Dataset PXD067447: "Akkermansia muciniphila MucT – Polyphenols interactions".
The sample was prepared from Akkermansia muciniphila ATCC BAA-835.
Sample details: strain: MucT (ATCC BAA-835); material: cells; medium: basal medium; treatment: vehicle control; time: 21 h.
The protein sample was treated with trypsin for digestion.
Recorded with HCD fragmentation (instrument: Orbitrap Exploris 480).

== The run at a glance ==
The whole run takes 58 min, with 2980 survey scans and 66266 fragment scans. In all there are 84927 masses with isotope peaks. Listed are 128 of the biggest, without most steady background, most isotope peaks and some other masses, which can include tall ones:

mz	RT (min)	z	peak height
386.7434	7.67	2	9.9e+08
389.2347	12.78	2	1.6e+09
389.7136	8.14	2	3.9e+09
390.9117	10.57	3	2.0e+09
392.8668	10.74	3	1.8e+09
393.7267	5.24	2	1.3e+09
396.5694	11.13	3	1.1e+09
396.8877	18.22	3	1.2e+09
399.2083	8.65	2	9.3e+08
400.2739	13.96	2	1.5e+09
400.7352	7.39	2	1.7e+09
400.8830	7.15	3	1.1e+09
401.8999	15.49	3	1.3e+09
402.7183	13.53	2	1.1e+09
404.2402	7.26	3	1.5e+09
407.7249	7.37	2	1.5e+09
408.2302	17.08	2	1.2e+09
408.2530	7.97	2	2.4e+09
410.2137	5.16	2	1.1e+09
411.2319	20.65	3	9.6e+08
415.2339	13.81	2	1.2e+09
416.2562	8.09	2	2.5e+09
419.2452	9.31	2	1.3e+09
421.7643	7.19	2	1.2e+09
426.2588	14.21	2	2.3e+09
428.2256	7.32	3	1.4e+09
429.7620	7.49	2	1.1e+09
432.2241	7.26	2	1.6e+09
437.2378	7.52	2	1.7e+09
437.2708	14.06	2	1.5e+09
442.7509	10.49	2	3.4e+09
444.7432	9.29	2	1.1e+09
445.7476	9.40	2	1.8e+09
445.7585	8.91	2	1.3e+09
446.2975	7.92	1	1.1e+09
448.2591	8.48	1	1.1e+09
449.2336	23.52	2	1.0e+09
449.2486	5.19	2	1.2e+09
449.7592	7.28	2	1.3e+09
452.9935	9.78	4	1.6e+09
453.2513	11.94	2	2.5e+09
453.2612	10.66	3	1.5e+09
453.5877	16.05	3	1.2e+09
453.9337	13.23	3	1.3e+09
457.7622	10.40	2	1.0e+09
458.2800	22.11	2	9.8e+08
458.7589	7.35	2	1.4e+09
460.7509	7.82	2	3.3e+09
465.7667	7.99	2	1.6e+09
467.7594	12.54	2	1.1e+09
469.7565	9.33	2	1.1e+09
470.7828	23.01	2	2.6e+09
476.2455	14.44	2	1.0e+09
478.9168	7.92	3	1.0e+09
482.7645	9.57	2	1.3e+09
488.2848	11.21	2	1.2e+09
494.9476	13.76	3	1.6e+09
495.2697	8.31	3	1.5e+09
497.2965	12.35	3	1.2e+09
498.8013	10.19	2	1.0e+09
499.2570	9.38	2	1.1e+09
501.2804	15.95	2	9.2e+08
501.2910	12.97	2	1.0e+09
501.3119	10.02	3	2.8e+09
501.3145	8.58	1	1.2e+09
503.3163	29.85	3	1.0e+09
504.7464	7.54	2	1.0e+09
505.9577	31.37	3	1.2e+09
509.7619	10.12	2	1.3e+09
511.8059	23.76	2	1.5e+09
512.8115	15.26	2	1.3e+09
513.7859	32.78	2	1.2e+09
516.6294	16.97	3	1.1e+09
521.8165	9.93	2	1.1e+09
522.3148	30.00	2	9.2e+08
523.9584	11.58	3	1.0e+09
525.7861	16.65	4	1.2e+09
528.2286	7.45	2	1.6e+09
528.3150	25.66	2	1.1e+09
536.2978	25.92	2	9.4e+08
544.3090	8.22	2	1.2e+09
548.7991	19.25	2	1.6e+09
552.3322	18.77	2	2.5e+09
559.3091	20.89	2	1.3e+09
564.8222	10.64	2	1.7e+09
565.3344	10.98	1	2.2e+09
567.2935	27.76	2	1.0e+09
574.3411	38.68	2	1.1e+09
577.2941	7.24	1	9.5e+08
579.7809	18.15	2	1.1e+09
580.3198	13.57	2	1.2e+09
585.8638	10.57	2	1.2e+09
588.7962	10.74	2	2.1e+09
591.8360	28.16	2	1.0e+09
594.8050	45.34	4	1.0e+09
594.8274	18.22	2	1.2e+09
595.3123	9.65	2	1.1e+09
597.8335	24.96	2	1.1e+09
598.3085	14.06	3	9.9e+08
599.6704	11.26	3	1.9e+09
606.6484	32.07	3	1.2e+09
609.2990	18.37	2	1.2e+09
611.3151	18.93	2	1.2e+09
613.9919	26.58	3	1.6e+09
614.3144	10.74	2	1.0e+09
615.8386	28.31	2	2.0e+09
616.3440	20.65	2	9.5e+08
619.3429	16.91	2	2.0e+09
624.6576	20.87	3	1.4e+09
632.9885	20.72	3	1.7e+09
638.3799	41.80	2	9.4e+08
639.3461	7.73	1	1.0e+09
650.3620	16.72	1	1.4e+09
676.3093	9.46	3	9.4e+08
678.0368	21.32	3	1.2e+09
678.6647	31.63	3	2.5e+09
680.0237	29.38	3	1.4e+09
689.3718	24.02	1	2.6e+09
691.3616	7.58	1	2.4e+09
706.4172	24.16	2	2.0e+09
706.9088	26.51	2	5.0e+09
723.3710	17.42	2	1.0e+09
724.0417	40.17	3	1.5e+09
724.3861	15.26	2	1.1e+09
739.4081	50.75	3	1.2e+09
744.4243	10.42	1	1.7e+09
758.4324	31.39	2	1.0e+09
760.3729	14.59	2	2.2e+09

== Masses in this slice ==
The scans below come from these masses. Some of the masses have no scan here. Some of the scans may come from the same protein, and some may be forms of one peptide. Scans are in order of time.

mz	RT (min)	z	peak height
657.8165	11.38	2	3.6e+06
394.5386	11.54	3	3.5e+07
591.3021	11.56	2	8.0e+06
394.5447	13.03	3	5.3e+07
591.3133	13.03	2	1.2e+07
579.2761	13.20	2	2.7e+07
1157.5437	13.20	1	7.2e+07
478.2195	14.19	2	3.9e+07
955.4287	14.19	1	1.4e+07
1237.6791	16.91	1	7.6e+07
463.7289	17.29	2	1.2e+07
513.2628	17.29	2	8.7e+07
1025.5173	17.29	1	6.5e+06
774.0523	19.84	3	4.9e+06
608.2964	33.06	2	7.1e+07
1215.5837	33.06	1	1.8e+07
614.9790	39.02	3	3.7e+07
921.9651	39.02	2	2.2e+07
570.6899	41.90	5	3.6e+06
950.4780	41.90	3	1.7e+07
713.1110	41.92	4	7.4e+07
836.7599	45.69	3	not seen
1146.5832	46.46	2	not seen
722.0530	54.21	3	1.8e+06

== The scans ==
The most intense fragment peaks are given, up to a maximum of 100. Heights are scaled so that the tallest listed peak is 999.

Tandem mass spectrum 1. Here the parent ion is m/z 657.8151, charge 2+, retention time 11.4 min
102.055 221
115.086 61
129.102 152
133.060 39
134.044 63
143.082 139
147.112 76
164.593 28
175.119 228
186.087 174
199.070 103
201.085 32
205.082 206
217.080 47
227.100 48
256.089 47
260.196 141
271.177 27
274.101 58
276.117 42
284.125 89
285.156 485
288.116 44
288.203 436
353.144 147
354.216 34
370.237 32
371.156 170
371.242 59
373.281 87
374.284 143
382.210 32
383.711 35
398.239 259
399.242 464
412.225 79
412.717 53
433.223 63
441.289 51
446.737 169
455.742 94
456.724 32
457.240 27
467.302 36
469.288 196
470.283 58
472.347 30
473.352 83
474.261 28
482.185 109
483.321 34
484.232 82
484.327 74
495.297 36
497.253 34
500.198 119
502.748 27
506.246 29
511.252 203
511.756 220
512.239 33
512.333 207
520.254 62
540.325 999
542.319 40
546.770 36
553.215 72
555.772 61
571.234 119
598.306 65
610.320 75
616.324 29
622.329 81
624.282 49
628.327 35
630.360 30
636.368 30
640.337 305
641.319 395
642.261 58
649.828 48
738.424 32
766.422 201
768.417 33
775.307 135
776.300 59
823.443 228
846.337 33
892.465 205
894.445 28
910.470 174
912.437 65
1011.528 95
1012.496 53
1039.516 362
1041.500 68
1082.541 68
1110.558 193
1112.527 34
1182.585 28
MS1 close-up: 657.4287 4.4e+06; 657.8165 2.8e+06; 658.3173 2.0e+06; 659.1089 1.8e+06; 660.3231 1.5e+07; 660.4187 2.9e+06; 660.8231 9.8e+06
Leading candidate: RVNVAPEGSEAAN[Deamidated] (0.99)
Protein: Large ribosomal subunit protein bL27 (rpmA, B2UNV3)
Peaks accounted for: b5 at 540.325 | internal-NVA at 285.156 | b10 at 1039.516 | b8 at 823.443 | Imm-E at 102.055 | b10-NH3++ at 511.756 | a5 at 512.333 | y2 at 205.082 | b9-H2O at 892.465 | b10-H2O++ at 511.252 | b7 at 766.422 | b4 at 469.288 | b11 at 1110.558 | b9 at 910.470 | internal-PEGS at 371.156 | b9-H2O++ at 446.737 | y8 at 775.307 | internal-PEGSEA at 571.234 | internal-PEGSE at 500.198 | a10 at 1011.528 | b9++ at 455.742 | internal-PEG at 284.125 | b8++ at 412.225 | y1 at 134.044 | b10++ at 520.254 | b11++ at 555.772 | internal-EGS at 274.101 | internal-SEA at 288.116 | y3 at 276.117 | b11-H2O++ at 546.770 | b7++ at 383.711 | y9 at 846.337 | a7 at 738.424 | internal-NVAP at 382.210

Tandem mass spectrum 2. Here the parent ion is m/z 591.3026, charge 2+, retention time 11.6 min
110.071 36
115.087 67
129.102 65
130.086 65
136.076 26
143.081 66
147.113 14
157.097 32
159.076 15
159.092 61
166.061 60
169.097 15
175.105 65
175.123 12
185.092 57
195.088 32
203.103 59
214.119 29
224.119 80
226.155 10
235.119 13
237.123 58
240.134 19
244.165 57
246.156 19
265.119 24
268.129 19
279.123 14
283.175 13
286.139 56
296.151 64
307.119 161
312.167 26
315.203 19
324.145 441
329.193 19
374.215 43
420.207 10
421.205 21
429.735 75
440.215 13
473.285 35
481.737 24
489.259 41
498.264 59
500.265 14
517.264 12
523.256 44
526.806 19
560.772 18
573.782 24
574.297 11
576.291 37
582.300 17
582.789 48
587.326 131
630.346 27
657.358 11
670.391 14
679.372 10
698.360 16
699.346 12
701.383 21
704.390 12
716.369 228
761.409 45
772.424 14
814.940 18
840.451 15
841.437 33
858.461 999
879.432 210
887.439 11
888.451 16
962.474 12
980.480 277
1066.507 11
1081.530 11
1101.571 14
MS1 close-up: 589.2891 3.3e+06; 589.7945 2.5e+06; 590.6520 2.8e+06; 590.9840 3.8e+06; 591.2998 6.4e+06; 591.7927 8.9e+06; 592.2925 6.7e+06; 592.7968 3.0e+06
Leading candidate: WHPGKGVGMGR (0.99)
Protein: Large ribosomal subunit protein bL27 (rpmA, B2UNV3)
Peaks accounted for: y9 at 858.461 | b2 at 324.145 | y9++ at 429.735 | internal-GV-CO at 129.102 | a2 at 296.151 | Imm-W at 159.092 | y10++ at 498.264 | p-NH3++ at 582.789 | y8 at 761.409 | y6 at 576.291 | Imm-H at 110.071 | y9-NH3 at 841.437 | internal-GV at 157.097 | p-H2O++ at 582.300 | internal-PGK at 283.175 | internal-HP at 235.119 | y7 at 704.390
Another precursor seems to contribute: AAAAEKKAAADAASVEAPK (3+, m/z 590.65): b2 at 143.081 | y1 at 147.113 | b3 at 214.119 | y2 at 244.165 | y3 at 315.203 | y6 at 630.346 | b7 at 670.391 | y7 at 701.383 | y8 at 772.424

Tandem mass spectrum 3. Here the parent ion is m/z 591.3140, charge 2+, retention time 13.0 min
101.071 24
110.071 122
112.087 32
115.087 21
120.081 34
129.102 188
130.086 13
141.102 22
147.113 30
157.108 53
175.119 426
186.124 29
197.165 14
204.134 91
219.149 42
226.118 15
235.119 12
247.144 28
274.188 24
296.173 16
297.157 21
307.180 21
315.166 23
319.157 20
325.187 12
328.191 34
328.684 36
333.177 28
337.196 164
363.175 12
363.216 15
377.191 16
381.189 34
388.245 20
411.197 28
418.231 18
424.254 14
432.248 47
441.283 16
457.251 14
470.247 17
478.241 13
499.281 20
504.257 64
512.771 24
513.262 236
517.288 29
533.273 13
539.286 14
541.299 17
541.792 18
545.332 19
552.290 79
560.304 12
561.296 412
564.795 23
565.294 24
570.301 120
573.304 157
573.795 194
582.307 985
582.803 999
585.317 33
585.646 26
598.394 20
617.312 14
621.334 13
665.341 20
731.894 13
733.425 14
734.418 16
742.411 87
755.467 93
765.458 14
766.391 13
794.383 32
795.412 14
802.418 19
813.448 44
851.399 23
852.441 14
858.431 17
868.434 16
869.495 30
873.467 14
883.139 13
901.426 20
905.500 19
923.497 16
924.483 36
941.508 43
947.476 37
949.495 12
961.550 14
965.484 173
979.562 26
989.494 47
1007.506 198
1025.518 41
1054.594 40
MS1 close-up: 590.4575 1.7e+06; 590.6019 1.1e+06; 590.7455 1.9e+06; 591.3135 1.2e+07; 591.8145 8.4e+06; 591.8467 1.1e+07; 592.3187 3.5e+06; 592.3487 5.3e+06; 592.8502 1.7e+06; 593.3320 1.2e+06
Leading candidate: VFFDREGRR (0.95)
Protein: Large ribosomal subunit protein bL27 (rpmA, B2UNV3)
Peaks accounted for: p-NH3++ at 582.803 | p-H2O++ at 582.307 | y1 at 175.119 | b8 at 1007.506 | y5++ at 337.196 | b8++ at 504.257 | y1-H2O at 157.108 | b8-H2O at 989.494 | a2 at 219.149 | y5-NH3++ at 328.684 | y5-H2O++ at 328.191 | Imm-F at 120.081 | b6 at 794.383 | Imm-R-NH3 at 112.087 | y4 at 517.288 | b2 at 247.144 | b5++ at 333.177 | b7 at 851.399 | b5 at 665.341 | y3 at 388.245 | a6 at 766.391
Another precursor seems to contribute: KIQAPQVVDGK (2+, m/z 591.85): y1 at 147.113 | y2 at 204.134 | y4 at 418.231 | b4 at 441.283 | y7 at 742.411 | b7 at 765.458 | y8 at 813.448 | y9 at 941.508 | b9 at 979.562 | y10 at 1054.594

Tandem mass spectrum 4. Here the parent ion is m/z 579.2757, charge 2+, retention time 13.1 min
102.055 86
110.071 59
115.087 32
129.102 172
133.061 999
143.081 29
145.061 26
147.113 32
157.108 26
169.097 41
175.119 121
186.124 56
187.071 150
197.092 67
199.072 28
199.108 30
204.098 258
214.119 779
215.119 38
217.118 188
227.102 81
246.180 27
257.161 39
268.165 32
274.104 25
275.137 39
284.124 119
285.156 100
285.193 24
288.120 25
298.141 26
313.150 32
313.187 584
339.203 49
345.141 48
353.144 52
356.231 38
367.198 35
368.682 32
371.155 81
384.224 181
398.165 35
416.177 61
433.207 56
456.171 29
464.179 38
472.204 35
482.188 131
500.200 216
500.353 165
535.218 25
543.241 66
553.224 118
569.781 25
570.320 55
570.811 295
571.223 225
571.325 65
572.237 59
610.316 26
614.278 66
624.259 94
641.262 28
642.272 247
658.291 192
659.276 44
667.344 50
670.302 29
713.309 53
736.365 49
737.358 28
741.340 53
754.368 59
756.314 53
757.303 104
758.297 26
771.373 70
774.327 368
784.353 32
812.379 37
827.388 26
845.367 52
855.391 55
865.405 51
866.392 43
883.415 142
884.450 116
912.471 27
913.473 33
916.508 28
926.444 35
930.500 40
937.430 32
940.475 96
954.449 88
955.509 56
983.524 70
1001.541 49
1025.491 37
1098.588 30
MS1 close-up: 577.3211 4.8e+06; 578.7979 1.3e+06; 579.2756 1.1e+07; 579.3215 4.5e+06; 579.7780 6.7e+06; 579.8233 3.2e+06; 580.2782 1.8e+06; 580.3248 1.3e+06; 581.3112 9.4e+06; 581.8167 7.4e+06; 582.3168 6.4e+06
Leading candidate: VNVAPEGSEAAN (0.99)
Protein: Large ribosomal subunit protein bL27 (rpmA, B2UNV3)
Peaks accounted for: y1 at 133.061 | b2 at 214.119 | b3 at 313.187 | y8 at 774.327 | y2 at 204.098 | internal-PEGSE at 500.200 | b4 at 384.224 | y2-NH3 at 187.071 | b9 at 883.415 | internal-PEG at 284.124 | y8-NH3 at 757.303 | internal-NVA at 285.156 | b10 at 954.449 | Imm-E at 102.055 | internal-PE at 227.102 | internal-PEGS at 371.155 | b2-NH3 at 197.092 | b8 at 754.368 | a2 at 186.124 | y8-H2O at 756.314 | y9 at 845.367 | b9-H2O at 865.405 | b7 at 667.344 | b8-H2O at 736.365 | internal-GSEA at 345.141 | b9-NH3 at 866.392 | internal-AP at 169.097 | y3 at 275.137 | a4 at 356.231 | b11 at 1025.491 | b4-NH3 at 367.198 | b10-NH3 at 937.430 | internal-AA-CO at 115.087 | internal-VAP at 268.165 | internal-PE-CO at 199.108 | internal-AA at 143.081 | internal-APE at 298.141 | internal-GS at 145.061 | b6 at 610.316 | internal-SEA at 288.120 | internal-EGS at 274.104 | a3 at 285.193
Another precursor seems to contribute: RASNNDLLVR (2+, m/z 579.32): y1 at 175.119 | y4 at 500.353 | b6 at 658.291 | b7 at 771.373 | y8 at 930.500 | b9 at 983.524 | y9 at 1001.541

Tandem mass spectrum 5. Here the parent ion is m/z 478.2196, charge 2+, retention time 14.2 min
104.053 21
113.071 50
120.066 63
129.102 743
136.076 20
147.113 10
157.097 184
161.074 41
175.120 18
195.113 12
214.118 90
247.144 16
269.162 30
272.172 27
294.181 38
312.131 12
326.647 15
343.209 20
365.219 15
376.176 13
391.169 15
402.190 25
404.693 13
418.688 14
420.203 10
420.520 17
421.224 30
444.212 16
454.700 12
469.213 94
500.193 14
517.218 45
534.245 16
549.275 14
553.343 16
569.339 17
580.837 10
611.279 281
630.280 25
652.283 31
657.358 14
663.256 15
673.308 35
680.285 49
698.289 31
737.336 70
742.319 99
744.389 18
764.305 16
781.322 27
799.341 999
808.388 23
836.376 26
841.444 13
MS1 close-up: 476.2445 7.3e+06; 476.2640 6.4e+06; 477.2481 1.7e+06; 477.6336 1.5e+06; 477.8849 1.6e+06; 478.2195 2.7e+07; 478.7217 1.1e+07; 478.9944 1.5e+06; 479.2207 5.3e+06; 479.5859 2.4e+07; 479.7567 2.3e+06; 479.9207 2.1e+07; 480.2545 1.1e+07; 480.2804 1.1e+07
Leading candidate: GVGMGRDYT (0.98)
Protein: Large ribosomal subunit protein bL27 (rpmA, B2UNV3)
Peaks accounted for: y7 at 799.341 | a2 at 129.102 | y5 at 611.279 | b2 at 157.097 | y6 at 742.319 | p-H2O++ at 469.213 | b3 at 214.118 | y1 at 120.066 | b7 at 673.308 | b8 at 836.376 | internal-GMGR at 402.190 | Imm-M at 104.053 | Imm-Y at 136.076 | y7-H2O++ at 391.169 | b8++ at 418.688

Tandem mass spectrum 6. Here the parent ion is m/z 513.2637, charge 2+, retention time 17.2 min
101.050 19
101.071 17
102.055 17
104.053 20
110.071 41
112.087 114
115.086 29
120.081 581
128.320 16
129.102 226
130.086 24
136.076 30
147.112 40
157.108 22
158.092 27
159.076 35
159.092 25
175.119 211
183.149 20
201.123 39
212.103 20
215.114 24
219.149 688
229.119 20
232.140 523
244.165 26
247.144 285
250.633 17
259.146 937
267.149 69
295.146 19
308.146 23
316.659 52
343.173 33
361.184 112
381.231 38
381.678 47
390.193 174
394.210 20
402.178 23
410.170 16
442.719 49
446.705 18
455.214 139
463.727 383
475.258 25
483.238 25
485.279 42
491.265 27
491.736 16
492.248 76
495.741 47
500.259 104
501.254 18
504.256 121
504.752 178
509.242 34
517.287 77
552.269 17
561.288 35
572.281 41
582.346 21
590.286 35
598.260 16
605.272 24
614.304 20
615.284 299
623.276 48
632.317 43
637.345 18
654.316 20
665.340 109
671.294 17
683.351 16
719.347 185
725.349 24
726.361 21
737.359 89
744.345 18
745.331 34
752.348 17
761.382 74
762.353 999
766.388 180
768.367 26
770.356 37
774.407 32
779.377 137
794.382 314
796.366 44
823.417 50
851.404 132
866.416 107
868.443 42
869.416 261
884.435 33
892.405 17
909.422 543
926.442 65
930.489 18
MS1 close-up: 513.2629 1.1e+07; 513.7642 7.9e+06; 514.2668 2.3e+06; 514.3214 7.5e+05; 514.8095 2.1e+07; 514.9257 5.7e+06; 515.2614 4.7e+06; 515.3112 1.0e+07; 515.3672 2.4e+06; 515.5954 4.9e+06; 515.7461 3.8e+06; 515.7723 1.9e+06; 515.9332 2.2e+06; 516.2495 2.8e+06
Relative to scan 3, the neutral mass is about 156.10 Da lighter. The peaks in common include that scan's b2, b5, b6, b7 and y1. Moved by the same mass, divided by the ion's charge: that scan's y3 to 232.140 (y2 here), y4 to 361.184 (y3 here), y5++ to 259.146 (y4++ here).
Leading candidate: VFFDREGR (0.99)
Protein: Large ribosomal subunit protein bL27 (rpmA, B2UNV3)
Peaks accounted for: y6-NH3 at 762.353 | y4++ at 259.146 | a2 at 219.149 | Imm-F at 120.081 | y7-NH3 at 909.422 | y2 at 232.140 | y7++ at 463.727 | b6 at 794.382 | y5-NH3 at 615.284 | b2 at 247.144 | y1 at 175.119 | a6 at 766.388 | p-NH3++ at 504.752 | y6++ at 390.193 | y7-NH3++ at 455.214 | y6 at 779.377 | b7 at 851.404 | p-H2O++ at 504.256 | Imm-R-NH3 at 112.087 | y3 at 361.184 | b5 at 665.340 | y4-NH3 at 500.259 | y4 at 517.287 | internal-FF-CO at 267.149 | y7 at 926.442 | y5++ at 316.659 | y6-NH3++ at 381.678 | y5 at 632.317 | b4 at 509.242 | y3-H2O at 343.173 | y1-NH3 at 158.092 | y2-NH3 at 215.114 | y5-NH3++ at 308.146 | y1-H2O at 157.108 | b3 at 394.210 | y5-H2O at 614.304 | internal-FF at 295.146 | a5 at 637.345 | y4-NH3++ at 250.633 | Imm-E at 102.055 | internal-FFD at 410.170

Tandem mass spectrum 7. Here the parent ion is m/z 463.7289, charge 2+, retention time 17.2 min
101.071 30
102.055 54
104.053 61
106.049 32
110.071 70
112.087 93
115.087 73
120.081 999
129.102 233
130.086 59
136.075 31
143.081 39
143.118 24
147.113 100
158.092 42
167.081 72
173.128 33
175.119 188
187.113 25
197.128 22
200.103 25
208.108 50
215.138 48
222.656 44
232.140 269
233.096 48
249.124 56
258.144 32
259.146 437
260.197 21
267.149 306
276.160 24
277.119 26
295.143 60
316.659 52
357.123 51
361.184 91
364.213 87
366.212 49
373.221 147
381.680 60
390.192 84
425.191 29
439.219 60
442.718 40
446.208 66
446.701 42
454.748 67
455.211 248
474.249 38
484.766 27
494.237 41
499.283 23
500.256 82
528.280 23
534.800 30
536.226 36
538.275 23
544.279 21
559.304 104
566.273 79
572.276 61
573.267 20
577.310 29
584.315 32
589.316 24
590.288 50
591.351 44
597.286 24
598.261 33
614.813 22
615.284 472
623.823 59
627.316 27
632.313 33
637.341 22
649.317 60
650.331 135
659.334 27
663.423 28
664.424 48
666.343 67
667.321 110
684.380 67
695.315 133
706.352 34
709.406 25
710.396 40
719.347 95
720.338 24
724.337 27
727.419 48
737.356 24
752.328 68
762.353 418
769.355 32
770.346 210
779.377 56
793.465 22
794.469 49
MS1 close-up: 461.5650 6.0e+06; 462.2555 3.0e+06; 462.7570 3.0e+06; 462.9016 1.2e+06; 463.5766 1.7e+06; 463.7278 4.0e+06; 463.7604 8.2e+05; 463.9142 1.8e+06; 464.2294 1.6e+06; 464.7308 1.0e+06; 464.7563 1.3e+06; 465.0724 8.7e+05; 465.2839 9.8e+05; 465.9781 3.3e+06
Compared with scan 6, this peptide measures about 99.07 Da lighter. The two peak together, so the shorter may have broken off the longer in the ion source. Recurring here: scan 6's y1, y2, y3, y4++, y5, y5++, y6 and y6++. Shifted by that mass: that scan's b3 to 295.143 (b2 here), b5 to 566.273 (b4 here), b6 to 695.315 (b5 here), b7 to 752.328 (b6 here).
Leading candidate: FFDREGR (0.99)
Protein: Large ribosomal subunit protein bL27 (rpmA, B2UNV3)
Peaks accounted for: Imm-F at 120.081 | y5-NH3 at 615.284 | y4++ at 259.146 | y6-NH3 at 762.353 | a2 at 267.149 | y2 at 232.140 | p-NH3++ at 455.211 | y1 at 175.119 | b5 at 695.315 | a5 at 667.321 | Imm-R-NH3 at 112.087 | y3 at 361.184 | y6++ at 390.192 | y4-NH3 at 500.256 | b4 at 566.273 | b6 at 752.328 | b2 at 295.143 | y6-NH3++ at 381.680 | y6 at 779.377 | Imm-E at 102.055 | y5++ at 316.659 | y1-NH3 at 158.092 | y5 at 632.313 | a6 at 724.337 | a4 at 538.275

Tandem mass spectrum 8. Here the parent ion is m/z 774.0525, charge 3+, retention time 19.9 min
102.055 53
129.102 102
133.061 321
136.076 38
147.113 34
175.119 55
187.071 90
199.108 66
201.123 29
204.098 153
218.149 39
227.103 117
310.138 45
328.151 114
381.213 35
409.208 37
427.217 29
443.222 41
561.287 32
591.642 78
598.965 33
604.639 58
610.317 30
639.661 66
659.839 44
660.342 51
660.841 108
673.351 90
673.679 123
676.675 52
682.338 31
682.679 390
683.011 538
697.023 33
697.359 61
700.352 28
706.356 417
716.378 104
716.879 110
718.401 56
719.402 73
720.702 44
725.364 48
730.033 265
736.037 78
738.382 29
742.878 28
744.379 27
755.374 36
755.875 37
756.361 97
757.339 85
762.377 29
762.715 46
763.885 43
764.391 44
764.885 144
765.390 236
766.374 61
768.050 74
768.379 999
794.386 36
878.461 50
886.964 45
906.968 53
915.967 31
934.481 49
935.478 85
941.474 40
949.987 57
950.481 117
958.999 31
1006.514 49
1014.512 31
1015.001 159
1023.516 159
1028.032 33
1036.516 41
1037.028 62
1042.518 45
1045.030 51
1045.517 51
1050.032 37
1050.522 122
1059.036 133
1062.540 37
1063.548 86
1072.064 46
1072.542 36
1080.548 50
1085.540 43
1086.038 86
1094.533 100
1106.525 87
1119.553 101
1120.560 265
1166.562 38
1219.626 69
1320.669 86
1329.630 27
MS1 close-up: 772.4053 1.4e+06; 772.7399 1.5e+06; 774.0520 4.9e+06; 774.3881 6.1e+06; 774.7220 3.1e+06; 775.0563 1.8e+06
Leading candidate: VFFDREGRRVNVAPEGSEAAN (0.40); else none of these (0.60)
Protein: Large ribosomal subunit protein bL27 (rpmA, B2UNV3), if the peptide is right
Peaks accounted for: p-NH3+++ at 768.379 | y1 at 133.061 | b13-NH3++ at 765.390 | b18-NH3++ at 1015.001 | b18++ at 1023.516 | y2 at 204.098 | b19++ at 1059.036 | b19-NH3++ at 1050.522 | b17-NH3++ at 950.481 | b20++ at 1094.533 | y2-NH3 at 187.071 | b20-NH3++ at 1086.038 | p-H2O+++ at 768.050 | b17-H2O++ at 949.987 | Imm-E at 102.055 | b16-NH3++ at 906.968 | b15-NH3++ at 878.461 | b15++ at 886.964 | y15++ iso1 at 764.391 | b20-H2O++ at 1085.540 | y15++ at 763.885 | y15-NH3++ iso1 at 755.875 | b19-H2O++ at 1050.032 | y15-NH3++ at 755.374 | b6 at 794.386 | b18-H2O++ at 1014.512 | b17++ at 958.999

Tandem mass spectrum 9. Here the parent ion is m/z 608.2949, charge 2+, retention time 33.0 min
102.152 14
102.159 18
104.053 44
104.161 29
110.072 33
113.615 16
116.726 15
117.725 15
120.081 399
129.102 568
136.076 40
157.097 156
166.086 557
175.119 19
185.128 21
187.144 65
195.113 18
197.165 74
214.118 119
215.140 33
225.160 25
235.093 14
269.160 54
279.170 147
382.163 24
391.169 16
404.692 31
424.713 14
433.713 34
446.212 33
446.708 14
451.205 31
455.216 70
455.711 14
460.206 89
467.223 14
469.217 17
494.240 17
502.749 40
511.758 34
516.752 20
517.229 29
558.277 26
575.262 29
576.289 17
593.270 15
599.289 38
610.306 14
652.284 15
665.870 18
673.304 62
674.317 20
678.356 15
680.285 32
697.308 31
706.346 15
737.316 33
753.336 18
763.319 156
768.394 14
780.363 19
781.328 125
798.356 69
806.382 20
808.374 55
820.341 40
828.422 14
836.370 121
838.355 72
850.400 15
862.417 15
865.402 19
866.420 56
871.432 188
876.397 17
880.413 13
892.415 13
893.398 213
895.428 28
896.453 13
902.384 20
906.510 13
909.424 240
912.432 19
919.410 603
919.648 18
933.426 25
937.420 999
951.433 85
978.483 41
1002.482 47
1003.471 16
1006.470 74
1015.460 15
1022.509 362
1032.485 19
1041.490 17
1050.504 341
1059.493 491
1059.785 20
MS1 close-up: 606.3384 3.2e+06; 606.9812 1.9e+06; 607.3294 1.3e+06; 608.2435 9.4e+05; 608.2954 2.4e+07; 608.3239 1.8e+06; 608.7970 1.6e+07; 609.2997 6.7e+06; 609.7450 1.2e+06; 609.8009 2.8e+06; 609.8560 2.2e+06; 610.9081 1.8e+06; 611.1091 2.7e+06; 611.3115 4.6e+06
Against scan 5, this peptide measures about 260.15 Da heavier. The peaks in common include scan 5's b2, b3, b7 and b8. Moved by the same mass: scan 5's y5 to 871.432 (y7 here), y7 to 1059.493 (y9 here).
Leading candidate: GVGMGRDYTIF (0.99)
Protein: Large ribosomal subunit protein bL27 (rpmA, B2UNV3)
Peaks accounted for: b9 at 937.420 | b9-H2O at 919.410 | a2 at 129.102 | y1 at 166.086 | y9 at 1059.493 | Imm-F at 120.081 | a10 at 1022.509 | b10 at 1050.504 | a9 at 909.424 | y7 at 871.432 | b2 at 157.097 | y2 at 279.170 | b8 at 836.370 | b3 at 214.118 | b9-H2O++ at 460.206 | internal-TI-CO at 187.144 | b7 at 673.304 | a8 at 808.374 | Imm-M at 104.053 | Imm-Y at 136.076 | p-H2O++ at 599.289 | internal-TI at 215.140 | b6 at 558.277 | b10-H2O++ at 516.752 | b10-H2O at 1032.485 | b9++ at 469.217 | y9-H2O at 1041.490

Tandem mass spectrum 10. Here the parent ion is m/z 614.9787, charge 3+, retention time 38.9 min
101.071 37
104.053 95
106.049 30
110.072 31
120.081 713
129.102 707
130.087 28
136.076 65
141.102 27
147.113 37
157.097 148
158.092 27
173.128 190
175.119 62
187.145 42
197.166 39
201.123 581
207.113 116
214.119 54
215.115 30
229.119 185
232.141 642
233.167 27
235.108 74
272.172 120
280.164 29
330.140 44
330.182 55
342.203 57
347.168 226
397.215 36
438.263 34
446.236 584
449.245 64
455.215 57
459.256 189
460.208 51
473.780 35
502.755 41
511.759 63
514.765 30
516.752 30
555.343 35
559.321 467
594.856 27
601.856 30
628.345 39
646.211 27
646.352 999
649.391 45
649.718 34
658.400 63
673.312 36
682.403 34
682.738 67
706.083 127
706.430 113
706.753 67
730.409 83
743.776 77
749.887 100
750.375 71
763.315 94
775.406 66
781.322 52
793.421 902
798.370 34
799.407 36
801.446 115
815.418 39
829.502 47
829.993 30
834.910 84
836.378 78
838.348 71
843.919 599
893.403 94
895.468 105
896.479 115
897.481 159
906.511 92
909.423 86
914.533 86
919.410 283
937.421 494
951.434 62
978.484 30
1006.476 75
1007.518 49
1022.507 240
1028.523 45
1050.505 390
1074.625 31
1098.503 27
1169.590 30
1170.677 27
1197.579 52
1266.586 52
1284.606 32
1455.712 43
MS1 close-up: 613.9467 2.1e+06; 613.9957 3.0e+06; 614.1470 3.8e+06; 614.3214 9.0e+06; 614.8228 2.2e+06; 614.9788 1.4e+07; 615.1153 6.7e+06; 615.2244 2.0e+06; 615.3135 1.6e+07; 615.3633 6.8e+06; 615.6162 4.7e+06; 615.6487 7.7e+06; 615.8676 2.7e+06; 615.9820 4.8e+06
Against scan 9, this peptide measures about 627.34 Da heavier. Recurring here: that scan's b2, b3, b7, b8, b9 and b10. Shifted by that mass: scan 9's y1 to 793.421 (y7 here), y2 to 906.511 (y8 here).
Leading candidate: GVGMGRDYTIFSLVDGR (0.99)
Protein: Large ribosomal subunit protein bL27 (rpmA, B2UNV3)
Peaks accounted for: y6 at 646.352 | y7 at 793.421 | Imm-F at 120.081 | a2 at 129.102 | y2 at 232.141 | y15++ at 843.919 | y4 at 446.236 | internal-SL at 201.123 | b9 at 937.421 | y5 at 559.321 | b10 at 1050.505 | b9-H2O at 919.410 | a10 at 1022.507 | y3 at 347.168 | internal-SL-CO at 173.128 | b2 at 157.097 | internal-FS-CO at 207.113 | y13++ at 749.887 | Imm-M at 104.053 | y8 at 906.511 | a9 at 909.423 | b16++ at 834.910 | b8 at 836.378 | internal-FS at 235.108 | y7-H2O at 775.406 | Imm-Y at 136.076 | y1 at 175.119 | b3 at 214.119 | b12-H2O at 1266.586 | b11 at 1197.579 | b9-H2O++ at 460.208 | y3-NH3 at 330.140 | y6-H2O at 628.345 | b7 at 673.312 | y7++ at 397.215 | b12 at 1284.606 | y2-NH3 at 215.115 | b10-H2O++ at 516.752 | y5++ at 280.164 | y1-NH3 at 158.092

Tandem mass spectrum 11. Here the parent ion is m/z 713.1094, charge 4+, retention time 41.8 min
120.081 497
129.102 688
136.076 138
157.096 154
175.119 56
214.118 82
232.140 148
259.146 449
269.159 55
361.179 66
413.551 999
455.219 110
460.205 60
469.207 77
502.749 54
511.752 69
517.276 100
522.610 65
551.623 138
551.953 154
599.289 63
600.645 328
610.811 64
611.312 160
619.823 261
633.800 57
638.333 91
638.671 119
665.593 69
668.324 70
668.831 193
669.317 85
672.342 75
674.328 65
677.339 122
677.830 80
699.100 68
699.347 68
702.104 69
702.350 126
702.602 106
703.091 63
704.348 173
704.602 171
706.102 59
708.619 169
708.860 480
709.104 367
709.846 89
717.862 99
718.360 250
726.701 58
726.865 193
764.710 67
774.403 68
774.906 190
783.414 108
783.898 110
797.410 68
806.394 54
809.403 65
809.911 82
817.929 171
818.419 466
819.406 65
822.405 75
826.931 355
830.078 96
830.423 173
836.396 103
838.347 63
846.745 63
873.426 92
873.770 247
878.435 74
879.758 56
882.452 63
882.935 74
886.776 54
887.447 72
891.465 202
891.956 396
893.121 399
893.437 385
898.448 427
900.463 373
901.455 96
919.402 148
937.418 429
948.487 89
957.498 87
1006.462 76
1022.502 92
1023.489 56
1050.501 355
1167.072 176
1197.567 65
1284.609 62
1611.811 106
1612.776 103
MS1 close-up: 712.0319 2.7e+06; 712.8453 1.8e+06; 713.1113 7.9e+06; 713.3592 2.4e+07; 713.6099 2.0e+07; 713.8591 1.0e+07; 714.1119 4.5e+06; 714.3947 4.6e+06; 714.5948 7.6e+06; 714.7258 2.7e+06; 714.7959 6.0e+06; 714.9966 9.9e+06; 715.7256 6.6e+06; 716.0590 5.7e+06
Compared with scan 10, this peptide measures about 1006.49 Da heavier. Recurring here: that scan's b2, b3, b9, b10, b11, b12, y1 and y2. Shifted by that mass, divided by the ion's charge: scan 10's y5++ to 783.414 (y13++ here), y7++ to 900.463 (y15++ here).
Leading candidate: GVGMGRDYTIFSLVDGRVFFDREGR (0.99)
Protein: Large ribosomal subunit protein bL27 (rpmA, B2UNV3)
Peaks accounted for: y10+++ at 413.551 | a2 at 129.102 | Imm-F at 120.081 | p-NH3++++ at 708.860 | y14-NH3++ at 818.419 | y4++ at 259.146 | b9 at 937.418 | y23+++ at 898.448 | y15-NH3++ at 891.956 | y15++ at 900.463 | p-NH3++++ iso1 at 709.104 | b10 at 1050.501 | y14++ at 826.931 | y15+++ at 600.645 | y10++ at 619.823 | y12-NH3++ at 718.360 | y15-H2O++ at 891.465 | y11-NH3++ at 668.831 | y12++ at 726.865 | y13-NH3++ at 774.906 | b21++ at 1167.072 | b22+++ at 830.423 | y14-H2O++ at 817.929 | p-H2O++++ at 708.619 | y10-NH3++ at 611.312 | b2 at 157.096 | y14+++ iso1 at 551.953 | y2 at 232.140 | b9-H2O at 919.402 | Imm-Y at 136.076 | y14+++ at 551.623 | y11++ at 677.339 | y16+++ iso1 at 638.671 | y7-NH3++ at 455.219 | y13++ at 783.414 | b15 at 1611.811 | y4 at 517.276 | y12-H2O++ at 717.862 | b23+++ at 873.426 | a10 at 1022.502 | y16+++ at 638.333 | y16-NH3++ at 948.487 | b3 at 214.118 | b9++ at 469.207 | y11-H2O++ at 668.324 | b13++ at 699.347 | y13-H2O++ at 774.403 | y19+++ at 764.710 | y3 at 361.179 | b11 at 1197.567 | y13+++ at 522.610 | y10-H2O++ at 610.811 | b11++ at 599.289 | b12 at 1284.609 | b9-H2O++ at 460.205 | b12-H2O++ at 633.800 | y1 at 175.119 | b15++ at 806.394

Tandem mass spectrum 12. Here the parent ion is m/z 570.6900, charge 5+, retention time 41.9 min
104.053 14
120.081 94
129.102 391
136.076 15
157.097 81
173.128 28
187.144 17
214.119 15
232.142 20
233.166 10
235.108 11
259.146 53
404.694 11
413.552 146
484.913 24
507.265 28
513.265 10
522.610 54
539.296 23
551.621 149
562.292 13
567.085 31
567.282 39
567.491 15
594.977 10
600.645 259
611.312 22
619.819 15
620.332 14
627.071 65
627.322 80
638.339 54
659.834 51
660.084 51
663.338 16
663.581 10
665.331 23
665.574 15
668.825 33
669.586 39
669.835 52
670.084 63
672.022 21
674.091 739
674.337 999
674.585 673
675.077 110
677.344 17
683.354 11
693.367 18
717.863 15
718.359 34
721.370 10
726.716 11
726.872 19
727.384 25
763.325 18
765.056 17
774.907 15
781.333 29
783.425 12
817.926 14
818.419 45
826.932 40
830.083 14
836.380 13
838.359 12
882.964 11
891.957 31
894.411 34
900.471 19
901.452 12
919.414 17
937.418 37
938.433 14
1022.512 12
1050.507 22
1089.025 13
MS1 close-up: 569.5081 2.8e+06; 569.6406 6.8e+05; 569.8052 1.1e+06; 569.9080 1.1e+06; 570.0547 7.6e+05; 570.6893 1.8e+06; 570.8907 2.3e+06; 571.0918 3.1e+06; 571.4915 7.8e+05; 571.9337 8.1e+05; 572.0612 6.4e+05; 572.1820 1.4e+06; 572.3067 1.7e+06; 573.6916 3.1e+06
The same neutral mass as scan 11, at another charge and at about the same time. The peaks in common include that scan's y12++, y13++, y13+++, y14++, y14+++, y15++, y15+++ and y16+++.
Leading candidate: GVGMGRDYTIFSLVDGRVFFDREGR (0.99)
Protein: Large ribosomal subunit protein bL27 (rpmA, B2UNV3)
Peaks accounted for: a2 at 129.102 | y15+++ at 600.645 | y14+++ at 551.621 | y10+++ at 413.552 | Imm-F at 120.081 | b2 at 157.097 | y16+++ at 638.339 | y13+++ at 522.610 | y4++ at 259.146 | y14-NH3++ at 818.419 | y14++ at 826.932 | p-NH3^5 at 567.282 | b9 at 937.418 | y12-NH3++ at 718.359 | y11-NH3++ at 668.825 | y15-NH3++ at 891.957 | p-H2O^5 at 567.085 | y12+++ at 484.913 | y10-NH3++ at 611.312 | b10 at 1050.507 | y17+++ at 672.022 | y2 at 232.142 | y15++ at 900.471 | y12++ at 726.872 | b9-H2O at 919.414 | y11++ at 677.344 | y13-NH3++ at 774.907 | b3 at 214.119 | y10++ at 619.819 | y12-H2O++ at 717.863 | Imm-Y at 136.076 | y14-H2O++ at 817.926 | Imm-M at 104.053 | b8 at 836.380 | y13++ at 783.425 | a10 at 1022.512 | y8++ at 513.265

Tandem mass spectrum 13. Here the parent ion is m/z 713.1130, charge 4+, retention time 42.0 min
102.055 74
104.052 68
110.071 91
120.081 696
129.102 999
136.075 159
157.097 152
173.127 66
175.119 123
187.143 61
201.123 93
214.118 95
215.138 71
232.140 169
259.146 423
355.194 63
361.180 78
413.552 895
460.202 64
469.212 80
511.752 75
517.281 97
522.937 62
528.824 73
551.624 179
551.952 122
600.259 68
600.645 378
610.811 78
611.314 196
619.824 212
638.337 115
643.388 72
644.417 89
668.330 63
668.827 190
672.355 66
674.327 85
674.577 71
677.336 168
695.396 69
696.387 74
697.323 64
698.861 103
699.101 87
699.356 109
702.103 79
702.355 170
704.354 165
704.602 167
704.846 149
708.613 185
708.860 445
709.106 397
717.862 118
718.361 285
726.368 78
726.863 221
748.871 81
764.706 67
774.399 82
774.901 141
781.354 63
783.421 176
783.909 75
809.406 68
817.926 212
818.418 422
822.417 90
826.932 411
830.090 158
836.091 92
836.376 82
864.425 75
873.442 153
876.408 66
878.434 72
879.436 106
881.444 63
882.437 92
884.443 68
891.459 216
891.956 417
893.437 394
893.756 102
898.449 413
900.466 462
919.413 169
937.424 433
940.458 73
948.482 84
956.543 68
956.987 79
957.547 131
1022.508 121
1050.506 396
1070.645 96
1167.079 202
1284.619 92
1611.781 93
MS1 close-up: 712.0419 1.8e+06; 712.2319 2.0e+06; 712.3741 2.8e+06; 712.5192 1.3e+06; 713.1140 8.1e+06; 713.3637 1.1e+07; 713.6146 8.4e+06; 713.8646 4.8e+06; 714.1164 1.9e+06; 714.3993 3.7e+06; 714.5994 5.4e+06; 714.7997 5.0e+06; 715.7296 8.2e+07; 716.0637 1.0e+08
Same neutral mass as scan 12, at another charge and at about the same time. Recurring here: scan 12's y11++, y12++, y13++, y14++, y14+++, y15++, y15+++ and y16+++.
Leading candidate: GVGMGRDYTIFSLVDGRVFFDREGR (0.99)
Protein: Large ribosomal subunit protein bL27 (rpmA, B2UNV3)
Peaks accounted for: a2 at 129.102 | y10+++ at 413.552 | Imm-F at 120.081 | y15++ at 900.466 | p-NH3++++ at 708.860 | b9 at 937.424 | y4++ at 259.146 | y14-NH3++ at 818.418 | y15-NH3++ at 891.956 | y23+++ at 898.449 | y14++ at 826.932 | p-NH3++++ iso1 at 709.106 | b10 at 1050.506 | y15+++ at 600.645 | y12-NH3++ at 718.361 | y12++ at 726.863 | y15-H2O++ at 891.459 | y14-H2O++ at 817.926 | y10++ at 619.824 | b21++ at 1167.079 | y10-NH3++ at 611.314 | y11-NH3++ at 668.827 | p-H2O++++ at 708.613 | y14+++ at 551.624 | y13++ at 783.421 | y2 at 232.140 | b9-H2O at 919.413 | y11++ at 677.336 | Imm-Y at 136.075 | b23+++ at 873.442 | b2 at 157.097 | y13-NH3++ at 774.901 | y1 at 175.119 | a10 at 1022.508 | y12-H2O++ at 717.862 | y16+++ at 638.337 | b13++ at 699.356 | y22+++ at 879.436 | y4 at 517.281 | b3 at 214.118 | b15 at 1611.781 | internal-SL at 201.123 | b12 at 1284.619 | y16-NH3++ at 948.482 | y13-H2O++ at 774.399 | b8 at 836.376 | b14++ at 748.871 | b9++ at 469.212 | y16++ at 956.987 | y3 at 361.180 | y10-H2O++ at 610.811 | y18+++ at 726.368 | Imm-E at 102.055 | internal-TI at 215.138 | Imm-M at 104.052 | y19+++ at 764.706 | internal-SL-CO at 173.127 | b9-H2O++ at 460.202 | y11-H2O++ at 668.330 | internal-TI-CO at 187.143

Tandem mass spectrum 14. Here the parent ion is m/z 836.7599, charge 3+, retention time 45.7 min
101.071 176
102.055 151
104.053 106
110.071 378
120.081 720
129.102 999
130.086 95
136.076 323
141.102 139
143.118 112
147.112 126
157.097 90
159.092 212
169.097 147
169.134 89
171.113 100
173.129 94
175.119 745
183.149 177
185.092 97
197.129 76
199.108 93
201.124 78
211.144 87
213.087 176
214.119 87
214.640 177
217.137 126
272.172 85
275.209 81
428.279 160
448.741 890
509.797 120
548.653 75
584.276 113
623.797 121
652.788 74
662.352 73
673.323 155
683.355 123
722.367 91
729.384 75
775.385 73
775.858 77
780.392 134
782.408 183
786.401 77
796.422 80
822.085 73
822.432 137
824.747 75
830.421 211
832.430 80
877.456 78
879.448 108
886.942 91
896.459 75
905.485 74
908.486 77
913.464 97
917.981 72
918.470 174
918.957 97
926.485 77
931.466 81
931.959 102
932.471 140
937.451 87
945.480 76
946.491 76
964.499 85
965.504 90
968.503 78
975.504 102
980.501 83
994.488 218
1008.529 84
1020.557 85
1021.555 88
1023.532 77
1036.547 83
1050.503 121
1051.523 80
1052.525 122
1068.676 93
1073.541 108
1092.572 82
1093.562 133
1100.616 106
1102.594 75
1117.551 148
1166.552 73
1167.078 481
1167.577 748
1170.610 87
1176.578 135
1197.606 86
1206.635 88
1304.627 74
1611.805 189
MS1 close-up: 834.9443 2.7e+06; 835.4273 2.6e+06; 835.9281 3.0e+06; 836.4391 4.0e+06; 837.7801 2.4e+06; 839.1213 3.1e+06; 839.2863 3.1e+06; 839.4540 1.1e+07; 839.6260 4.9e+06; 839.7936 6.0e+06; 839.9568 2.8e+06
Leading candidate: GVGMGRDYTIFSLVDGRVFFDR picked at isotope +1 (0.90)
Protein: Large ribosomal subunit protein bL27 (rpmA, B2UNV3)
Peaks accounted for: a2 at 129.102 | y7++ at 448.741 | y20-NH3++ at 1167.577 | y1 at 175.119 | Imm-F at 120.081 | b21++ at 1167.078 | Imm-Y at 136.076 | y8-NH3 at 994.488 | p-H2O+++ at 830.421 | b15 at 1611.805 | y6-NH3 at 822.432 | y5 at 683.355 | b10 at 1050.503 | y4 at 584.276 | y7-NH3 at 879.448 | y18-NH3++ at 1073.541 | Imm-M at 104.053 | y16++ at 975.504 | internal-SL-CO at 173.129 | b2 at 157.097 | y10-NH3 at 1206.635 | b3 at 214.119 | y9-H2O at 1092.572 | internal-SL at 201.124 | y12++ at 729.384 | y15++ at 917.981

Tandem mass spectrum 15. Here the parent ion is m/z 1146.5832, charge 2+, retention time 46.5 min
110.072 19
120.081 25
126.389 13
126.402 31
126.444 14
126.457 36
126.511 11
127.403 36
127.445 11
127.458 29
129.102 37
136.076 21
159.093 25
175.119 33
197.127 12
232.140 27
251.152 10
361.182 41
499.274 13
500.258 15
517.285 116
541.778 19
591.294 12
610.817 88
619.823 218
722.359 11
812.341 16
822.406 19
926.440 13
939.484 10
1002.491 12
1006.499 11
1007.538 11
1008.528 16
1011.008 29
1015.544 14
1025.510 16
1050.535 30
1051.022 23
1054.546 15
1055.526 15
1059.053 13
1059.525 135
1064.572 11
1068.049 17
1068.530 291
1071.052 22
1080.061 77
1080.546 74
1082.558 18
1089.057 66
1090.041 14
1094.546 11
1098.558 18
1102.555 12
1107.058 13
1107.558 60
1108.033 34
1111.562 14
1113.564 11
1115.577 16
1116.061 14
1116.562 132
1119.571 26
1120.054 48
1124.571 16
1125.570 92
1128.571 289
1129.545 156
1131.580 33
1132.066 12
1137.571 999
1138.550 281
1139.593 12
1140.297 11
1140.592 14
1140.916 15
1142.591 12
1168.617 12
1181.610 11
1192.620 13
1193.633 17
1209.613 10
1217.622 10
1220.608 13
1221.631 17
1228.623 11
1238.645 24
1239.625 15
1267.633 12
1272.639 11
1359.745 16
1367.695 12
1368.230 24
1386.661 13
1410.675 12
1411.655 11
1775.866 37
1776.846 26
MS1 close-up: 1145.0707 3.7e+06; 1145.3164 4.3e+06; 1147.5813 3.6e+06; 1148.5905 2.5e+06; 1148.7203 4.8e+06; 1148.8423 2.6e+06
Compared with scan 11, this peptide measures about 557.26 Da lighter. The peaks in common include that scan's y1, y2, y3, y4 and y10++.
Leading candidate: DYTIFSLVDGRVFFDREGR (0.90)
Protein: Large ribosomal subunit protein bL27 (rpmA, B2UNV3)
Peaks accounted for: p-H2O++ at 1137.571 | y10++ at 619.823 | b18++ at 1059.525 | y4 at 517.285 | y10-H2O++ at 610.817 | y18-H2O++ at 1080.061 | y18-NH3++ at 1080.546 | y18++ at 1089.057 | y3 at 361.182 | b15 at 1775.866 | y1 at 175.119 | y2 at 232.140 | Imm-F at 120.081 | y10 at 1238.645 | b18-NH3++ at 1051.022 | Imm-Y at 136.076 | b7-H2O at 822.406 | y10-NH3 at 1221.631 | y8 at 1025.510 | y4-NH3 at 500.258 | y4-H2O at 499.274 | y10-H2O at 1220.608 | y7 at 926.440 | b11 at 1267.633 | y9 at 1181.610 | y17++ at 1007.538 | b8 at 939.484

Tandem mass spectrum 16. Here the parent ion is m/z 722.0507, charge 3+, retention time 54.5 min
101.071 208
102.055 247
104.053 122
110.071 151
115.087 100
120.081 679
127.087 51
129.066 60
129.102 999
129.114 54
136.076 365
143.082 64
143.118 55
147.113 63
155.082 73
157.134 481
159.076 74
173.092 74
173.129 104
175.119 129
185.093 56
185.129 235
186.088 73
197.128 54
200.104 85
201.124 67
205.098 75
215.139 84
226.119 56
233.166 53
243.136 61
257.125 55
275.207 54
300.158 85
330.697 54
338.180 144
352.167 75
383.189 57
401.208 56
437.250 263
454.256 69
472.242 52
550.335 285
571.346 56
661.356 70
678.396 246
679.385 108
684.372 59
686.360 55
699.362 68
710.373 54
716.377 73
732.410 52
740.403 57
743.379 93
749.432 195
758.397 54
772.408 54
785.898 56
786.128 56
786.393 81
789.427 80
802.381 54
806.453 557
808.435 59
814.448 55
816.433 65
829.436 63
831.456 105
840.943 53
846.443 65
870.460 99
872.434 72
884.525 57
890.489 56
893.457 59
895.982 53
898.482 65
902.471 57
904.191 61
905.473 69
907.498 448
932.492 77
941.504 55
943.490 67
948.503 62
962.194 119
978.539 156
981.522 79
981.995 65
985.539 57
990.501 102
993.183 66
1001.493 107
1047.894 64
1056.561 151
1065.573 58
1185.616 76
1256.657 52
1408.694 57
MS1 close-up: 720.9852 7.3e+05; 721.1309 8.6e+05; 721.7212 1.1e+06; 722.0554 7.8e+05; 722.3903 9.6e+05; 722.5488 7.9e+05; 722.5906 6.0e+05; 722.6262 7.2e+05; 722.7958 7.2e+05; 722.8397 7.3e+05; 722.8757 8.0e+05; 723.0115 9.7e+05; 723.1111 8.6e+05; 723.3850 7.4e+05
Leading candidate: not identified
Some peaks fit a peptide that may have been co-isolated: AIDTLKLEGDEATGAQIVYR (3+, m/z 721.72): y1 at 175.119 | b2 at 185.129 | b3 at 300.158 | y2 at 338.180 | y3 at 437.250 | y4 at 550.335 | y5 at 678.396 | y6 at 749.432 | y7 at 806.453 | y8 at 907.498 | y9 at 978.539 | b10 at 1056.561

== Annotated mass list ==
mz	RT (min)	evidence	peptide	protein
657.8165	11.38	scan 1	RVNVAPEGSEAAN[Deamidated]	rpmA
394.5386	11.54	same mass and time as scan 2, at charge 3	WHPGKGVGMGR	rpmA
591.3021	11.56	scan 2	WHPGKGVGMGR	rpmA
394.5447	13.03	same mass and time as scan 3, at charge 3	VFFDREGRR	rpmA
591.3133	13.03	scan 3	VFFDREGRR	rpmA
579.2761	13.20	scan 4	VNVAPEGSEAAN	rpmA
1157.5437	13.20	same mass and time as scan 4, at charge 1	VNVAPEGSEAAN	rpmA
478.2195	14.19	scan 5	GVGMGRDYT	rpmA
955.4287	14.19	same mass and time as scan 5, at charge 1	GVGMGRDYT	rpmA
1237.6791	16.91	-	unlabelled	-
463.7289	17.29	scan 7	FFDREGR	rpmA
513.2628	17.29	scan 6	VFFDREGR	rpmA
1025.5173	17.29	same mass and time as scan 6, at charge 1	VFFDREGR	rpmA
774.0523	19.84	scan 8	VFFDREGRRVNVAPEGSEAAN (only a guess)	rpmA, if the peptide is right
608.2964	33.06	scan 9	GVGMGRDYTIF	rpmA
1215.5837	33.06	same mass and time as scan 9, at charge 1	GVGMGRDYTIF	rpmA
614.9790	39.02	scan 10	GVGMGRDYTIFSLVDGR	rpmA
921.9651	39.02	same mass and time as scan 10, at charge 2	GVGMGRDYTIFSLVDGR	rpmA
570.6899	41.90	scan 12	GVGMGRDYTIFSLVDGRVFFDREGR	rpmA
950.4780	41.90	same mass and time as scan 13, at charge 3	GVGMGRDYTIFSLVDGRVFFDREGR	rpmA
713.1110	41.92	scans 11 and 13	GVGMGRDYTIFSLVDGRVFFDREGR	rpmA
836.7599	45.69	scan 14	GVGMGRDYTIFSLVDGRVFFDR picked at isotope +1	rpmA
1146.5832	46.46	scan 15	DYTIFSLVDGRVFFDREGR	rpmA
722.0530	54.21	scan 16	unlabelled	-

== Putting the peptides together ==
- Scans 1, 2, 3, 4, 5, 6, 7, 9, 10, 11, 12, 13, 14 and 15: 12 peptides of Large ribosomal subunit protein bL27 (rpmA, B2UNV3). These scans cover residues 45-87 of its 87 residues. Scan 8 may belong here too.